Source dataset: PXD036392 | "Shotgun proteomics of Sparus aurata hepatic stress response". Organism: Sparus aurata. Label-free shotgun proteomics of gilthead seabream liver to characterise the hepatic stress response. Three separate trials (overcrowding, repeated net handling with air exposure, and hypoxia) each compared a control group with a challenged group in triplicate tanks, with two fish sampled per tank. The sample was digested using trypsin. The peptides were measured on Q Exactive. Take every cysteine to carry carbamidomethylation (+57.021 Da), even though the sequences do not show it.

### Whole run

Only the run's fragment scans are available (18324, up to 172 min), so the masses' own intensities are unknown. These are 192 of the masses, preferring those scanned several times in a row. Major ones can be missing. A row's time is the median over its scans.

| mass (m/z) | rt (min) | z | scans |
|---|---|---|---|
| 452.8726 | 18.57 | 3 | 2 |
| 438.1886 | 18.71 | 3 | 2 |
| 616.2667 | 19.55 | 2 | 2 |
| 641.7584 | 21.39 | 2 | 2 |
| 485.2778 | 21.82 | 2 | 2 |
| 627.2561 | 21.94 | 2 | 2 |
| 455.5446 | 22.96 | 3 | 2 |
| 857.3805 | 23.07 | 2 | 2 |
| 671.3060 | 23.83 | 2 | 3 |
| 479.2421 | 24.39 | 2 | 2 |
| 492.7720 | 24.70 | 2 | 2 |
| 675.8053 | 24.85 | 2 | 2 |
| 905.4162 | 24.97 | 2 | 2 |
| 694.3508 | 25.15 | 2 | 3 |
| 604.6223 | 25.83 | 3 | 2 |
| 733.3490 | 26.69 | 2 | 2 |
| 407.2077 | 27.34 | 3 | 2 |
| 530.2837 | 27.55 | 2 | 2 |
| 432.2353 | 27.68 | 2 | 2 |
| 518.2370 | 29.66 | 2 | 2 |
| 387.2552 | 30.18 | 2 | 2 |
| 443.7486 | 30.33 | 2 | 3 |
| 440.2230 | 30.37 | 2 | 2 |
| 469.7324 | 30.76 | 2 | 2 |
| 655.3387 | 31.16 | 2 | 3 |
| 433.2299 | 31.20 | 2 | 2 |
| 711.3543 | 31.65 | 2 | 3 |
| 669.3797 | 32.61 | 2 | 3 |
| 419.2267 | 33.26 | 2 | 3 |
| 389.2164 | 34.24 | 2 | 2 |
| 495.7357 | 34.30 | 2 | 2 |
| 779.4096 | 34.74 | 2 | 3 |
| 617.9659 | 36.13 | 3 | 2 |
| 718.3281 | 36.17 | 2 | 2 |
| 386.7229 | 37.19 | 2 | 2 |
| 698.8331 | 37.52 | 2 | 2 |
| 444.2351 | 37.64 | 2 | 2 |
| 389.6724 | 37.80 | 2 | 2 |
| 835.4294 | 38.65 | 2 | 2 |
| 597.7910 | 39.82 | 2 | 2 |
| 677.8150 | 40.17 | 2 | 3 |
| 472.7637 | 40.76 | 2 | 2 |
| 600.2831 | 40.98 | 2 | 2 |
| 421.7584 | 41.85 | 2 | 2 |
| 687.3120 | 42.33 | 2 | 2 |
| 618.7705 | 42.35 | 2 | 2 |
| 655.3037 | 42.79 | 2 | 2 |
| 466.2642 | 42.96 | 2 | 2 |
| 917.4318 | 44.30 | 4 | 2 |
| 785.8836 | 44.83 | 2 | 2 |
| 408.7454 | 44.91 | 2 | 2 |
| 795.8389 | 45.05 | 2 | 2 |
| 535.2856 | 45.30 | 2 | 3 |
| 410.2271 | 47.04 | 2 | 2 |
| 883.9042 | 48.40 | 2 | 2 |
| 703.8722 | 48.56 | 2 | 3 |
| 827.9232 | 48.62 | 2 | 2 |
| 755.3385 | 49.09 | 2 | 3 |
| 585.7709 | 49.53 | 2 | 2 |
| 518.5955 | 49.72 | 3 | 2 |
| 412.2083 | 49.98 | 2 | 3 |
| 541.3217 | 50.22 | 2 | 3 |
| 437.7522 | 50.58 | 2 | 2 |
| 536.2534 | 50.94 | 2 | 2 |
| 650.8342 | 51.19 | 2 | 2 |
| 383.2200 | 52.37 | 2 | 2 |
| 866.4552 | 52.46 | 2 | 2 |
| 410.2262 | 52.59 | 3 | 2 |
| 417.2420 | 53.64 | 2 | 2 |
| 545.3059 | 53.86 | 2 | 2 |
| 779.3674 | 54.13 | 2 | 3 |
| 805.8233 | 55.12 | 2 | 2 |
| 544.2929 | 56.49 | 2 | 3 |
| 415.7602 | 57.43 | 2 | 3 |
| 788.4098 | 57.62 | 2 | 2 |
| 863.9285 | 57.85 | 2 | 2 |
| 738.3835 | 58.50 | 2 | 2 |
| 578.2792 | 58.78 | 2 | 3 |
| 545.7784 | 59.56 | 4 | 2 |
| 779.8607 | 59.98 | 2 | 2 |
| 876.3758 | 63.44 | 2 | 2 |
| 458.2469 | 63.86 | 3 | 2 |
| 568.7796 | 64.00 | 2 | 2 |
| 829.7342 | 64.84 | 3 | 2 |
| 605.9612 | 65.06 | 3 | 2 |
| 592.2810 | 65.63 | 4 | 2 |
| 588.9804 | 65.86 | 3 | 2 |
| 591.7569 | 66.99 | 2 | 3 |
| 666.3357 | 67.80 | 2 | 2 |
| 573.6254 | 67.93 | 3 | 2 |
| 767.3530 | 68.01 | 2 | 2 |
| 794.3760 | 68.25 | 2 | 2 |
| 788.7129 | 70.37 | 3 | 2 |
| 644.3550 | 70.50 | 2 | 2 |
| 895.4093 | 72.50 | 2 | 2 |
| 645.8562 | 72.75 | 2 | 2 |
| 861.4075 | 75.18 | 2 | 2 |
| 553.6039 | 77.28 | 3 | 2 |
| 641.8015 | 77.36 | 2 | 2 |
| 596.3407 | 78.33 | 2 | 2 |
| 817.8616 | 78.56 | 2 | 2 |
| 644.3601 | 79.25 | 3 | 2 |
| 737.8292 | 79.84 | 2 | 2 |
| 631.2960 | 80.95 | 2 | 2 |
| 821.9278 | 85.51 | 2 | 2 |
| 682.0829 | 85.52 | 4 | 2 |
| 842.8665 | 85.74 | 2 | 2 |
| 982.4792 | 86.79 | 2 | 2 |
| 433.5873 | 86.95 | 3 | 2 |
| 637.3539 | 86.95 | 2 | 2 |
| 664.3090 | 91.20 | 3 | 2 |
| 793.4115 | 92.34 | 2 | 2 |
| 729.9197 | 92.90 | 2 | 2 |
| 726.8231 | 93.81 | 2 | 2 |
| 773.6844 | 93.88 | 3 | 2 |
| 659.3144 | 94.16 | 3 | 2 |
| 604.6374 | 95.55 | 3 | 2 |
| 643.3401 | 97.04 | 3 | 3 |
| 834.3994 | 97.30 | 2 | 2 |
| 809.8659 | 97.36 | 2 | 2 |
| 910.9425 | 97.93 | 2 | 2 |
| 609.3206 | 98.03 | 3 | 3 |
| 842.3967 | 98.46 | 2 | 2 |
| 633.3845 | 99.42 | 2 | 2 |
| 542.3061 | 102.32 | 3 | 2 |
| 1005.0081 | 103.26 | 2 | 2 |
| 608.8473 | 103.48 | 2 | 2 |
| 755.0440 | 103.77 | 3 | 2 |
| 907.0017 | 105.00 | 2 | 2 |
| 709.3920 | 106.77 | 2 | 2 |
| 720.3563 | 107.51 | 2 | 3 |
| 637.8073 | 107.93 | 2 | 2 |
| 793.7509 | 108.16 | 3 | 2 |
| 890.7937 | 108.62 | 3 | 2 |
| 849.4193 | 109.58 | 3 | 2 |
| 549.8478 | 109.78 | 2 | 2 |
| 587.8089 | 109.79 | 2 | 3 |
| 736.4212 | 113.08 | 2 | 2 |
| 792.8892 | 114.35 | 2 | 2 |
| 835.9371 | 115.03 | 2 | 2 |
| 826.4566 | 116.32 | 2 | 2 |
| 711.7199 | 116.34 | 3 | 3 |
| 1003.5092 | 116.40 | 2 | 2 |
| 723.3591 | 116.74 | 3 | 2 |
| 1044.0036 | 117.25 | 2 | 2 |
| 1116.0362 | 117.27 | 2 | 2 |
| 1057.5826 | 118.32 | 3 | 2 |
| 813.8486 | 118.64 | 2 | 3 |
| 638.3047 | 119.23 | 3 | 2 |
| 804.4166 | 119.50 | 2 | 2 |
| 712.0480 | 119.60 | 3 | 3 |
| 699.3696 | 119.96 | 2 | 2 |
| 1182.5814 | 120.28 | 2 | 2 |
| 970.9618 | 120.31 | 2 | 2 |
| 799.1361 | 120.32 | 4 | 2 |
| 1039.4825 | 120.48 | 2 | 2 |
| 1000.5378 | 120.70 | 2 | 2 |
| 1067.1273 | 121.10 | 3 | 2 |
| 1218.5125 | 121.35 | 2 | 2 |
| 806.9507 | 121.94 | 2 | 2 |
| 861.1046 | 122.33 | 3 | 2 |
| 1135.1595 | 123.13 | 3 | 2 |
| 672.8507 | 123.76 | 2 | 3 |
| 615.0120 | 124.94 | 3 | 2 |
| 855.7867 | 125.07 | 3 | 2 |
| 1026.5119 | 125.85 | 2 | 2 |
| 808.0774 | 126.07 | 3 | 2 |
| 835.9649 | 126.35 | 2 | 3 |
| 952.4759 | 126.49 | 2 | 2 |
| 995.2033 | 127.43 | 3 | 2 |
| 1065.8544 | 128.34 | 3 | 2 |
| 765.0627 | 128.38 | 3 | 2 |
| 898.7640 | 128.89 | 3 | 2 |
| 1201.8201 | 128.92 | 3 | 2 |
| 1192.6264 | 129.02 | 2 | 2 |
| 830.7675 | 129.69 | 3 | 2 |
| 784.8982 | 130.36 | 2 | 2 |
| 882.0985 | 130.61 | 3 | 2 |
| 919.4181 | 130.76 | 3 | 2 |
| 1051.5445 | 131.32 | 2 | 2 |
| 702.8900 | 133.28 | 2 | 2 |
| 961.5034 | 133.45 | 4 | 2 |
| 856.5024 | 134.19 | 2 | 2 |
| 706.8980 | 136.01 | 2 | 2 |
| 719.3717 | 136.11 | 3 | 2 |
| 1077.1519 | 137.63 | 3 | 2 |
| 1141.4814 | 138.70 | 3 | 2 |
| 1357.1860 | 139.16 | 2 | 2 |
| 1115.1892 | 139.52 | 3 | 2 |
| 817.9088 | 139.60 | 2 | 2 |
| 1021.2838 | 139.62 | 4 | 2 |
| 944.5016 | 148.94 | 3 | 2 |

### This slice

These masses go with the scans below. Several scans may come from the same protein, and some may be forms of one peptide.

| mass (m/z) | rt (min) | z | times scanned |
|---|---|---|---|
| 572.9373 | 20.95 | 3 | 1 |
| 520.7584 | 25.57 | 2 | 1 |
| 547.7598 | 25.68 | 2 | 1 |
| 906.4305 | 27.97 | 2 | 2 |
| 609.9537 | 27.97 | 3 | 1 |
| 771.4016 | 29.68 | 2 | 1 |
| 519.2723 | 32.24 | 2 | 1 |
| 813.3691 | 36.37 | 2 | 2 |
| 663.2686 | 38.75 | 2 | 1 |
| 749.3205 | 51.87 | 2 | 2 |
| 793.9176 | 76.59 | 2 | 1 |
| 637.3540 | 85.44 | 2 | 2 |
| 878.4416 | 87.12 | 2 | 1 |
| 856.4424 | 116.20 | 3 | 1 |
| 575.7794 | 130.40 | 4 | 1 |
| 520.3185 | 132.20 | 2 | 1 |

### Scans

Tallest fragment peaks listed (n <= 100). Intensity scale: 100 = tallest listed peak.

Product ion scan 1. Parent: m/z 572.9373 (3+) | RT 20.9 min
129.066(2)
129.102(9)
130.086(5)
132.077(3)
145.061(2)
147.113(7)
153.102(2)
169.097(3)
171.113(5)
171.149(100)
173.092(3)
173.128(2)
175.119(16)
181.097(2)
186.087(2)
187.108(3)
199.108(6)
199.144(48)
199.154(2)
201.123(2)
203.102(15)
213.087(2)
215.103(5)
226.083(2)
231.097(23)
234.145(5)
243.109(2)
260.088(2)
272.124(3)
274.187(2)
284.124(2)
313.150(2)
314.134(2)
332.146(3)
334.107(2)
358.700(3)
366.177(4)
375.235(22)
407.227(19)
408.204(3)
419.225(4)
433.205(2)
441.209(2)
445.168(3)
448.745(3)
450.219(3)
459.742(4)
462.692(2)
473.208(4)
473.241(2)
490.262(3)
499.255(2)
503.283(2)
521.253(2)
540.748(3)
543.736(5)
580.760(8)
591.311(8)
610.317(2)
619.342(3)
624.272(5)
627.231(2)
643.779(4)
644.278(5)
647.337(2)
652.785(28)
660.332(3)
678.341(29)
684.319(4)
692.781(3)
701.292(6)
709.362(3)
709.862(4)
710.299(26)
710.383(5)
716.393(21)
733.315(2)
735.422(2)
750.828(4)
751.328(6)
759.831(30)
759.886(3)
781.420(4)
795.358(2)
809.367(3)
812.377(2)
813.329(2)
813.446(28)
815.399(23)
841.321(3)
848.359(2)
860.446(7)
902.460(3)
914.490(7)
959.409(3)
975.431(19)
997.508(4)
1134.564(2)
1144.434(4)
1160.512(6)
Labelled peaks: 145.061 is int(GS), 171.149 is a2, 173.128 is int(TV-CO), 175.119 is y1, 186.087 is int(GQ), 187.108 is int(VD-CO), 199.144 is b2, 201.123 is int(TV), 215.103 is int(VD), 260.088 is int(DGS), 272.124 is int(VDG), 274.187 is y2, 375.235 is y3, 408.204 is y7++, 490.262 is y4, 543.736 is y9-NH3++, 580.760 is y10++, 591.311 is y5, 624.272 is y11++, 643.779 is y12-H2O++, 644.278 is y12-NH3++, 652.785 is y12++, 660.332 is y6-H2O, 678.341 is y6, 701.292 is y13-H2O++, 710.299 is y13++, 750.828 is y14-H2O++, 751.328 is y14-H2O++ isotope, 759.831 is y14++, 809.367 is y15++, 815.399 is y7, 975.431 is y8, 1160.512 is y10
Leading candidate: VVVDGSGQCHSTDTVR
Probability correct: 0.99
Source protein: E3 ubiquitin-protein ligase (SMURF2, A0A671TZC0)
Another precursor seems to contribute: VVTPSVHHGGVGSPTSAK [z=3] - 147.113 is y1, 503.283 is y5, 647.337 is y7, 860.446 is y10, 997.508 is y11, 1134.564 is y12

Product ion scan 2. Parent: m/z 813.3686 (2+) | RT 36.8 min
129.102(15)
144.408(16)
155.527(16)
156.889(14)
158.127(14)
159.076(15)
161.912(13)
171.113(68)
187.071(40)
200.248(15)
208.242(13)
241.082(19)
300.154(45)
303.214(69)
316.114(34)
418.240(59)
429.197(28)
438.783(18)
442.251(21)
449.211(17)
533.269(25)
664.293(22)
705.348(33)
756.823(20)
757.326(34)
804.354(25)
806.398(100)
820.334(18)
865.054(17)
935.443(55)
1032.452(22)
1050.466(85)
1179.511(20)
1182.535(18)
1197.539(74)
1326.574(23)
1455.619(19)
Labelled peaks: 129.102 is y1-H2O, 159.076 is int(GE-CO), 171.113 is b2, 187.071 is int(GE), 300.154 is b3, 303.214 is y2, 316.114 is int(GEE), 418.240 is y3, 429.197 is b4, 533.269 is y4, 705.348 is y6, 756.823 is y13++, 757.326 is y13++ isotope, 804.354 is parent-H2O++, 806.398 is y7, 820.334 is b7, 935.443 is y8, 1032.452 is y9-H2O, 1050.466 is y9, 1197.539 is y10, 1326.574 is y11, 1455.619 is y12
Leading candidate: LGEEFDETTADDRK
Probability correct: 0.99
Source protein: Cellular retinoic acid-binding protein 1 (H-FABP, M9P0N9)

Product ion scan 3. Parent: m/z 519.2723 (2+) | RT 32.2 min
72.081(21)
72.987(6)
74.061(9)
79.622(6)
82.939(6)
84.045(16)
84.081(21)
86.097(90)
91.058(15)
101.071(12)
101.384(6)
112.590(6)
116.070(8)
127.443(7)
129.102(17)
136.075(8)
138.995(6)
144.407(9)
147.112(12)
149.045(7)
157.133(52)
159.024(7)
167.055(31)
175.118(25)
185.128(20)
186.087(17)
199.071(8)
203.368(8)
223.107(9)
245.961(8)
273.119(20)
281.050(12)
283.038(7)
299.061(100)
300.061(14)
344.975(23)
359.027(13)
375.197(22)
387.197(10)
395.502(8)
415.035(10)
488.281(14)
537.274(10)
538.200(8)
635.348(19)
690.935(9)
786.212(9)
Labelled peaks: -
Leading candidate: none found

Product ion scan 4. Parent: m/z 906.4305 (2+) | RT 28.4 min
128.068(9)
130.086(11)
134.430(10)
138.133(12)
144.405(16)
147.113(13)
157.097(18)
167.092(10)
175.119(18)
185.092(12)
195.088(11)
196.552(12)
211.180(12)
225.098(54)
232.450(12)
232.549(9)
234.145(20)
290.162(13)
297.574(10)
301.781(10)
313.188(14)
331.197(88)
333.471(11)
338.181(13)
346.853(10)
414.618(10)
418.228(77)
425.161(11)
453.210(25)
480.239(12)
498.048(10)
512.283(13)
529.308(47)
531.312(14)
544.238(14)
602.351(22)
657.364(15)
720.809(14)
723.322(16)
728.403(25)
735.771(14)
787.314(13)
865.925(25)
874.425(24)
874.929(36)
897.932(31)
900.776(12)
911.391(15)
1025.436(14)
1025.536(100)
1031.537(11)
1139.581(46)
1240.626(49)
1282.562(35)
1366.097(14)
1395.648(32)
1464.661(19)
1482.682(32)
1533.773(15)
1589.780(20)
Labelled peaks: 175.119 is y1, 512.283 is y5-NH3, 529.308 is y5, 657.364 is y6, 723.322 is b7-CH4SO, 728.403 is y7, 787.314 is b7, 874.425 is parent-CH4SO++, 874.929 is parent-CH4SO++ isotope, 1025.536 is y10, 1139.581 is y11, 1240.626 is y12, 1533.773 is y15
Leading candidate: M[Oxidation]MVGHTNPAEAQPGTVR
Probability correct: 0.55
Alternatives: MM[Oxidation]VGHTNPAEAQPGTVR (prob. 0.45)
Source protein: Nucleoside diphosphate kinase (NME4, A0A671W9T0)

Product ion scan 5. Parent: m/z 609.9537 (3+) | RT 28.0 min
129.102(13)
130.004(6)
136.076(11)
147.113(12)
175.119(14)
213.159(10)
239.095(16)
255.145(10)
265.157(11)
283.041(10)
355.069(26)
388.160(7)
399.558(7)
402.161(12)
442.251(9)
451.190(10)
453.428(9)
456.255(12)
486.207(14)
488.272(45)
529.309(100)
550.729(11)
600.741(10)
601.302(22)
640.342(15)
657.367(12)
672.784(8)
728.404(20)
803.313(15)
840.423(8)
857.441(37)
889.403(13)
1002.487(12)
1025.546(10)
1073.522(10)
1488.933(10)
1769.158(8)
Labelled peaks: 175.119 is y1, 265.157 is y5++, 402.161 is b7++, 486.207 is b9++, 529.309 is y5, 550.729 is b10++, 640.342 is y6-NH3, 657.367 is y6, 728.404 is y7, 803.313 is b7, 840.423 is y8-NH3, 857.441 is y8, 1025.546 is y10
Leading candidate: M[Oxidation]M[Oxidation]VGHTNPAEAQPGTVR
Probability correct: 0.90
Source protein: Nucleoside diphosphate kinase (NME4, A0A671W9T0)

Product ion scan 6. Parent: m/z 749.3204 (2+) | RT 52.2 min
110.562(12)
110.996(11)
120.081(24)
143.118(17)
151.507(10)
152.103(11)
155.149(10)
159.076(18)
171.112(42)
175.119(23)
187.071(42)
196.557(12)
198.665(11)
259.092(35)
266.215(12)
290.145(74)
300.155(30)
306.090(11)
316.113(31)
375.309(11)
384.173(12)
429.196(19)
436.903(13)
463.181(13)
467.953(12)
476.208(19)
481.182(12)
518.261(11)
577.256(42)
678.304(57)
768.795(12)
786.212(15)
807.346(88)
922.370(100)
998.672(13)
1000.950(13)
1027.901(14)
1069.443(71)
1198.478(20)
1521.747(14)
Relative to scan 2, this peptide measures about 128.10 Da lighter. Shared peaks include that scan's b2, b3 and b4. Moved by the same mass: that scan's y2 to 175.119 (y1 here), y3 to 290.145 (y2 here), y6 to 577.256 (y5 here), y7 to 678.304 (y6 here), y8 to 807.346 (y7 here).
Labelled peaks: 120.081 is immonium F, 143.118 is a2, 159.076 is int(GE-CO), 171.112 is b2, 175.119 is y1, 187.071 is int(GE), 259.092 is int(EE), 290.145 is y2, 300.155 is b3, 316.113 is int(GEE), 429.196 is b4, 463.181 is int(GEEF), 476.208 is y4, 577.256 is y5, 678.304 is y6, 807.346 is y7, 922.370 is y8, 1069.443 is y9, 1198.478 is y10
Leading candidate: LGEEFDETTADDR
Probability correct: 0.99
Source protein: Cellular retinoic acid-binding protein 1 (H-FABP, M9P0N9)

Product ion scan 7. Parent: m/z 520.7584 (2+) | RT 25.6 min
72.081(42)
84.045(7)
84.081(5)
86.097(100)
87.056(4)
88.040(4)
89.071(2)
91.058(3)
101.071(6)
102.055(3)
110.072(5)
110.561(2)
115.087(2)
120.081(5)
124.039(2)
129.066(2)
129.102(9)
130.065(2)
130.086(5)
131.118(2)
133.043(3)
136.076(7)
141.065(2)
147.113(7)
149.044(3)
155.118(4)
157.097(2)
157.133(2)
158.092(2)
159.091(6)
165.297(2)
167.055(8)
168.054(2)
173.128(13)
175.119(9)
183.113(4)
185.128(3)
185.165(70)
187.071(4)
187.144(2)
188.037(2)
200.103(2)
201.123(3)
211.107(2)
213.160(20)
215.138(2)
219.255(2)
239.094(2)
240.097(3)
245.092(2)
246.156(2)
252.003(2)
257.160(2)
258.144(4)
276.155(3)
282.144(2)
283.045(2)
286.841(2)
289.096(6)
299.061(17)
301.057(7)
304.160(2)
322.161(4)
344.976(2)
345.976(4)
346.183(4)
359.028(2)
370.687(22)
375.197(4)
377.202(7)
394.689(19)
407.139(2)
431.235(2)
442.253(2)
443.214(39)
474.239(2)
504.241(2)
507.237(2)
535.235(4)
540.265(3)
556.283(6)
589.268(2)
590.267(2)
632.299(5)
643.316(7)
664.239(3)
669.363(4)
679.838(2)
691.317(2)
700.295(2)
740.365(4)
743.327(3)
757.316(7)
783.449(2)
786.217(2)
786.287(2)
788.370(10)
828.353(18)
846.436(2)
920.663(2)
Labelled peaks: 72.081 is immonium V, 84.045 is immonium E-H2O, 84.081 is immonium K-NH3, 86.097 is immonium L/I, 101.071 is int(AG-CO), 102.055 is immonium E, 129.066 is int(AG), 129.102 is y1-H2O, 130.086 is y1-NH3, 133.043 is immonium C(cam), 136.076 is immonium Y, 147.113 is y1, 157.133 is int(IA-CO), 185.128 is int(IA), 185.165 is a2, 213.160 is b2, 258.144 is y2-H2O, 276.155 is y2, 289.096 is int(AGC), 377.202 is y3, 540.265 is y4, 700.295 is y5, 757.316 is y6, 828.353 is y7
Leading candidate: VIAGCYTEK
Probability correct: 0.99
Source protein: Dehydrogenase/reductase (SDR family) member 9 (DHRS9, A0A671TML1)

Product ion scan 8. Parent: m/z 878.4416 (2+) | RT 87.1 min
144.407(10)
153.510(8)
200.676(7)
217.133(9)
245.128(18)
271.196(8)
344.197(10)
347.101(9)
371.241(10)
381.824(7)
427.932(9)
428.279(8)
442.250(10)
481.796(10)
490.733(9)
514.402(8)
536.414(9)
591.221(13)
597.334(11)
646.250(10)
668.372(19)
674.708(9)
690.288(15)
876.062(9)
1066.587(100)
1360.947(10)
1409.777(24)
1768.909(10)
Labelled peaks: 217.133 is int(PF-CO), 245.128 is int(PF), 344.197 is int(PFV), 347.101 is b3, 371.241 is y3, 591.221 is b5, 597.334 is y5, 668.372 is y6, 690.288 is b6, 1066.587 is y10, 1409.777 is y13
Leading candidate: CGEPFVPTTVAPEPVR
Probability correct: 0.90
Source protein: Prothrombin (f2, A0A671UFW5)

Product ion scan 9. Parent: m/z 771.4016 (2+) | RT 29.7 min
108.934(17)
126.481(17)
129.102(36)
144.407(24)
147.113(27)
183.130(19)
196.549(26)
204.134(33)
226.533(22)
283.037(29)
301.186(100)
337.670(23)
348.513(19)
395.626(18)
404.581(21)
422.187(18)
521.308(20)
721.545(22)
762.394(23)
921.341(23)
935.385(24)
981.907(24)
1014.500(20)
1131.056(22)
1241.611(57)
Labelled peaks: 129.102 is y1-H2O, 147.113 is y1, 204.134 is y2, 301.186 is y3, 762.394 is parent-H2O++, 1241.611 is b11
Leading candidate: LEPARPTPSYEPGK
Probability correct: 0.60
Source protein: Complement C3-like (LOC115576905, A0A671YCL8), if the peptide is right

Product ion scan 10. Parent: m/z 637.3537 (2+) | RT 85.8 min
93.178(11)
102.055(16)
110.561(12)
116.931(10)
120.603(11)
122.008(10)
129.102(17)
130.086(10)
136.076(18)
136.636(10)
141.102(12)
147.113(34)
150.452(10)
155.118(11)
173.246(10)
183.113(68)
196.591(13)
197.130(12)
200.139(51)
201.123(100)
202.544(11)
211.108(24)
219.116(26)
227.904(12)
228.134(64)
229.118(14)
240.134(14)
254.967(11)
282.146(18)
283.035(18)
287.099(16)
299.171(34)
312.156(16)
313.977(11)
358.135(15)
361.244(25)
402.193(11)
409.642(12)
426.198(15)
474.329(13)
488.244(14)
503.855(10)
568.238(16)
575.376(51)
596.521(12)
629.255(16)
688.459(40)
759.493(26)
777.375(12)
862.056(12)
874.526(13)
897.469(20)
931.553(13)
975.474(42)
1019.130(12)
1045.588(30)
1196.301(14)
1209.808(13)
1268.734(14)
Labelled peaks: 102.055 is a1, 129.102 is y1-H2O, 130.086 is y1-NH3, 147.113 is y1, 201.123 is a2, 211.108 is b2-H2O, 229.118 is b2, 287.099 is int(NGN[Deamidated]), 358.135 is int(NGN[Deamidated]A), 361.244 is y3, 474.329 is y4, 568.238 is b6-H2O, 575.376 is y5, 688.459 is y6, 759.493 is y7, 874.526 is y8, 931.553 is y9, 1045.588 is y10
Leading candidate: EVNGN[Deamidated]ALTLTLK
Probability correct: 0.95
Source protein: Cellular retinoic acid-binding protein 1 (H-FABP, M9P0N9)

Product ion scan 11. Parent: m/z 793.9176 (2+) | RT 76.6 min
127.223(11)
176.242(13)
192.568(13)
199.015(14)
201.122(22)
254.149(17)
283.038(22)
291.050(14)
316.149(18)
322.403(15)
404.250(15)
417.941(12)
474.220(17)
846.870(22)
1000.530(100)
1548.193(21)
Labelled peaks: 201.122 is int(SL), 254.149 is b3-H2O, 316.149 is int(LSD), 404.250 is y4, 474.220 is b5, 1000.530 is y10
Leading candidate: ASLSDLPSSPEVVASK
Probability correct: 0.60
Source protein: Non-muscle caldesmon-like (lsp1a, A0A671U8L8), if the peptide is right

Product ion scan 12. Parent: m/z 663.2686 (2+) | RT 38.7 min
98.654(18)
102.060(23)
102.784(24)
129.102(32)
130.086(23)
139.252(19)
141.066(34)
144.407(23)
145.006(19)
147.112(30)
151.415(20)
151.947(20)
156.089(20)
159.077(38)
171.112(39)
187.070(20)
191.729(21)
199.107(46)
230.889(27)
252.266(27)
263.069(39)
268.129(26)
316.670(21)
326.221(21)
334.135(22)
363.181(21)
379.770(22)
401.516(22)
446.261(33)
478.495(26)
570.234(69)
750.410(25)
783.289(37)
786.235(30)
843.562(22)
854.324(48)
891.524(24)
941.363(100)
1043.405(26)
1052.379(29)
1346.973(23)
Labelled peaks: 159.077 is a2, 187.070 is b2, 363.181 is y3, 570.234 is y10++, 783.289 is y6, 854.324 is y7, 941.363 is y8
Leading candidate: GEPTSACEMMGR
Probability correct: 0.90
Source protein: UDP-glucuronosyltransferase (LOC115582280, A0A671U3P6)

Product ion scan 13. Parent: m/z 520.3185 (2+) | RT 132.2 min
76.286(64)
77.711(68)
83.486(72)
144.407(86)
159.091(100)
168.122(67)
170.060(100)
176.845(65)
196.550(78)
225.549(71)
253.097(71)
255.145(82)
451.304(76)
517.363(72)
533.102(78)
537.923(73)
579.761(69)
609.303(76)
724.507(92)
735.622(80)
Labelled peaks: 159.091 is immonium W, 255.145 is y2-NH3, 724.507 is y6
Leading candidate: WELILLPR
Probability correct: 0.60
Source protein: 1,4-alpha-glucan branching enzyme (GBE1, A0A671V463), if the peptide is right

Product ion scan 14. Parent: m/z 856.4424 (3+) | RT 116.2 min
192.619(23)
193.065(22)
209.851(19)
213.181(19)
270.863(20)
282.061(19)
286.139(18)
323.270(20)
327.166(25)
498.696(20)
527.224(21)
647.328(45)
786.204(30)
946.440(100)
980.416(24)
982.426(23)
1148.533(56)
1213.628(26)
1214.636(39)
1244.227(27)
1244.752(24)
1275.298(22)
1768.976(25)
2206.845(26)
Labelled peaks: 286.139 is int(TPS), 327.166 is b4, 647.328 is y6, 946.440 is y9, 1148.533 is y11
Leading candidate: SAPAIQELPIQSAITTPSDGAMVNR
Probability correct: 0.60
Source protein: Sulfite oxidase, mitochondrial (SUOX, A0A671Y9Y1), if the peptide is right

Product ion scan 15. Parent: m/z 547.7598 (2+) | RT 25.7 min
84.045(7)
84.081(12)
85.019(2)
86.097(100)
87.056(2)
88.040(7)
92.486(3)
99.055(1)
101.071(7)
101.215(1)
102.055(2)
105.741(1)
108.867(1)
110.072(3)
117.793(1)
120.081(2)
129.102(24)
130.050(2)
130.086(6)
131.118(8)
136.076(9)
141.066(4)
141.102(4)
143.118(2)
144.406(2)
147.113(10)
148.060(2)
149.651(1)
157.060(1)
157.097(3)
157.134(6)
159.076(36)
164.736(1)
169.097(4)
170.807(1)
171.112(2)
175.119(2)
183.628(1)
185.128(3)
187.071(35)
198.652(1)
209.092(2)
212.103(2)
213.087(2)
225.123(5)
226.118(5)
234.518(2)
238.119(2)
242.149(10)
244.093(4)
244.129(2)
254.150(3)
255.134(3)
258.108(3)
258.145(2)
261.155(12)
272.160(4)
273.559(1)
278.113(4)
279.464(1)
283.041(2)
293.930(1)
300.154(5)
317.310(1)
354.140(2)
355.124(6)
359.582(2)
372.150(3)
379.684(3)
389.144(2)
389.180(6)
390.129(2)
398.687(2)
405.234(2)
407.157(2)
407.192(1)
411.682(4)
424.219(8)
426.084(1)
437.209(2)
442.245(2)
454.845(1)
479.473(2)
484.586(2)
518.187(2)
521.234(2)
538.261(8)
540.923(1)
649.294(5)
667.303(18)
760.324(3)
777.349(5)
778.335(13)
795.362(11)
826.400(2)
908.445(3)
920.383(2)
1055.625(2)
Labelled peaks: 84.045 is immonium E-H2O, 84.081 is immonium K-NH3, 86.097 is immonium L/I, 87.056 is immonium N, 88.040 is a1, 101.071 is immonium Q, 102.055 is immonium E, 129.102 is y1-H2O, 130.086 is y1-NH3, 136.076 is immonium Y, 147.113 is y1, 157.134 is int(AL-CO), 159.076 is a2, 185.128 is int(AL), 187.071 is b2, 242.149 is int(LQ), 244.093 is int(EN), 244.129 is y2-NH3, 258.108 is int(QE), 261.155 is y2, 272.160 is a3, 278.113 is int(NY), 300.154 is b3, 354.140 is int(QEN-H2O), 372.150 is int(QEN), 389.144 is int(ENY-H2O), 389.180 is y6-H2O++, 407.157 is int(ENY), 407.192 is y3-NH3, 424.219 is y3, 521.234 is y4-NH3, 538.261 is y4, 649.294 is y5-H2O, 667.303 is y5, 777.349 is y6-H2O, 778.335 is y6-NH3, 795.362 is y6, 908.445 is y7
Leading candidate: DALQENYNK
Probability correct: 0.99
Source protein: 1-acylglycerol-3-phosphate O-acyltransferase 3 (AGPAT3, A0A671XDA4)

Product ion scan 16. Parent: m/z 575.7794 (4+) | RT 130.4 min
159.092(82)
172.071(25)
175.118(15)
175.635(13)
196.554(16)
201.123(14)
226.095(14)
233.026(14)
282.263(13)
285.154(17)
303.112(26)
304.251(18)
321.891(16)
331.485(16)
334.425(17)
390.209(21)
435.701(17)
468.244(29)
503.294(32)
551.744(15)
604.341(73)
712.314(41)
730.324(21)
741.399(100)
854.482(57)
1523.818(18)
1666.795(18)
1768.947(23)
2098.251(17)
Labelled peaks: 159.092 is immonium W, 172.071 is int(GN), 175.118 is y1, 285.154 is int(GNI), 303.112 is int(MGN), 390.209 is y3, 468.244 is b4-H2O, 503.294 is y4, 604.341 is y5, 712.314 is b6-H2O, 730.324 is b6, 741.399 is y6, 854.482 is y7
Leading candidate: ELKDEDWDMGNIIHTLTNR
Probability correct: 0.90
Source protein: 1,4-alpha-glucan branching enzyme (GBE1, A0A671V463)

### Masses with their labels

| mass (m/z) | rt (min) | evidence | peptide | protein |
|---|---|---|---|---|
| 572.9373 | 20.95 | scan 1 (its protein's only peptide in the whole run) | VVVDGSGQCHSTDTVR | SMURF2 (rests on one peptide) |
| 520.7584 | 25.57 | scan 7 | VIAGCYTEK | DHRS9 |
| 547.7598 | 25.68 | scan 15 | DALQENYNK | AGPAT3 |
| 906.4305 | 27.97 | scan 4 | M[Oxidation]MVGHTNPAEAQPGTVR (site uncertain) | NME4 |
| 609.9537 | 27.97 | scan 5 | M[Oxidation]M[Oxidation]VGHTNPAEAQPGTVR | NME4 |
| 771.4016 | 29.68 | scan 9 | LEPARPTPSYEPGK (uncertain) | Complement C3-like (A0A671YCL8), if the peptide is right |
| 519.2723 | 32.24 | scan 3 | unknown | - |
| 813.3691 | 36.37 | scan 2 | LGEEFDETTADDRK | H-FABP |
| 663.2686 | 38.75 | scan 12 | GEPTSACEMMGR | UDP-glucuronosyltransferase (A0A671U3P6) |
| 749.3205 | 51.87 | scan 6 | LGEEFDETTADDR | H-FABP |
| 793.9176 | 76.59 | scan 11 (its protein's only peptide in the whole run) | ASLSDLPSSPEVVASK (uncertain) | lsp1a, if the peptide is right (rests on one peptide) |
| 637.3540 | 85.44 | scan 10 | EVNGN[Deamidated]ALTLTLK | H-FABP |
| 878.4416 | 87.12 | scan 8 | CGEPFVPTTVAPEPVR | Prothrombin (A0A671UFW5) |
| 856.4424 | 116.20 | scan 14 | SAPAIQELPIQSAITTPSDGAMVNR (uncertain) | SUOX, if the peptide is right |
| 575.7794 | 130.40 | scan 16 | ELKDEDWDMGNIIHTLTNR | GBE1 |
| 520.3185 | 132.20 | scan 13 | WELILLPR (uncertain) | GBE1, if the peptide is right |

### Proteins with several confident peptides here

- Scans 2, 6 and 10: 3 peptides of Cellular retinoic acid-binding protein 1 (H-FABP, M9P0N9). These scans cover residues 67-80 and 108-119 of its 133 residues.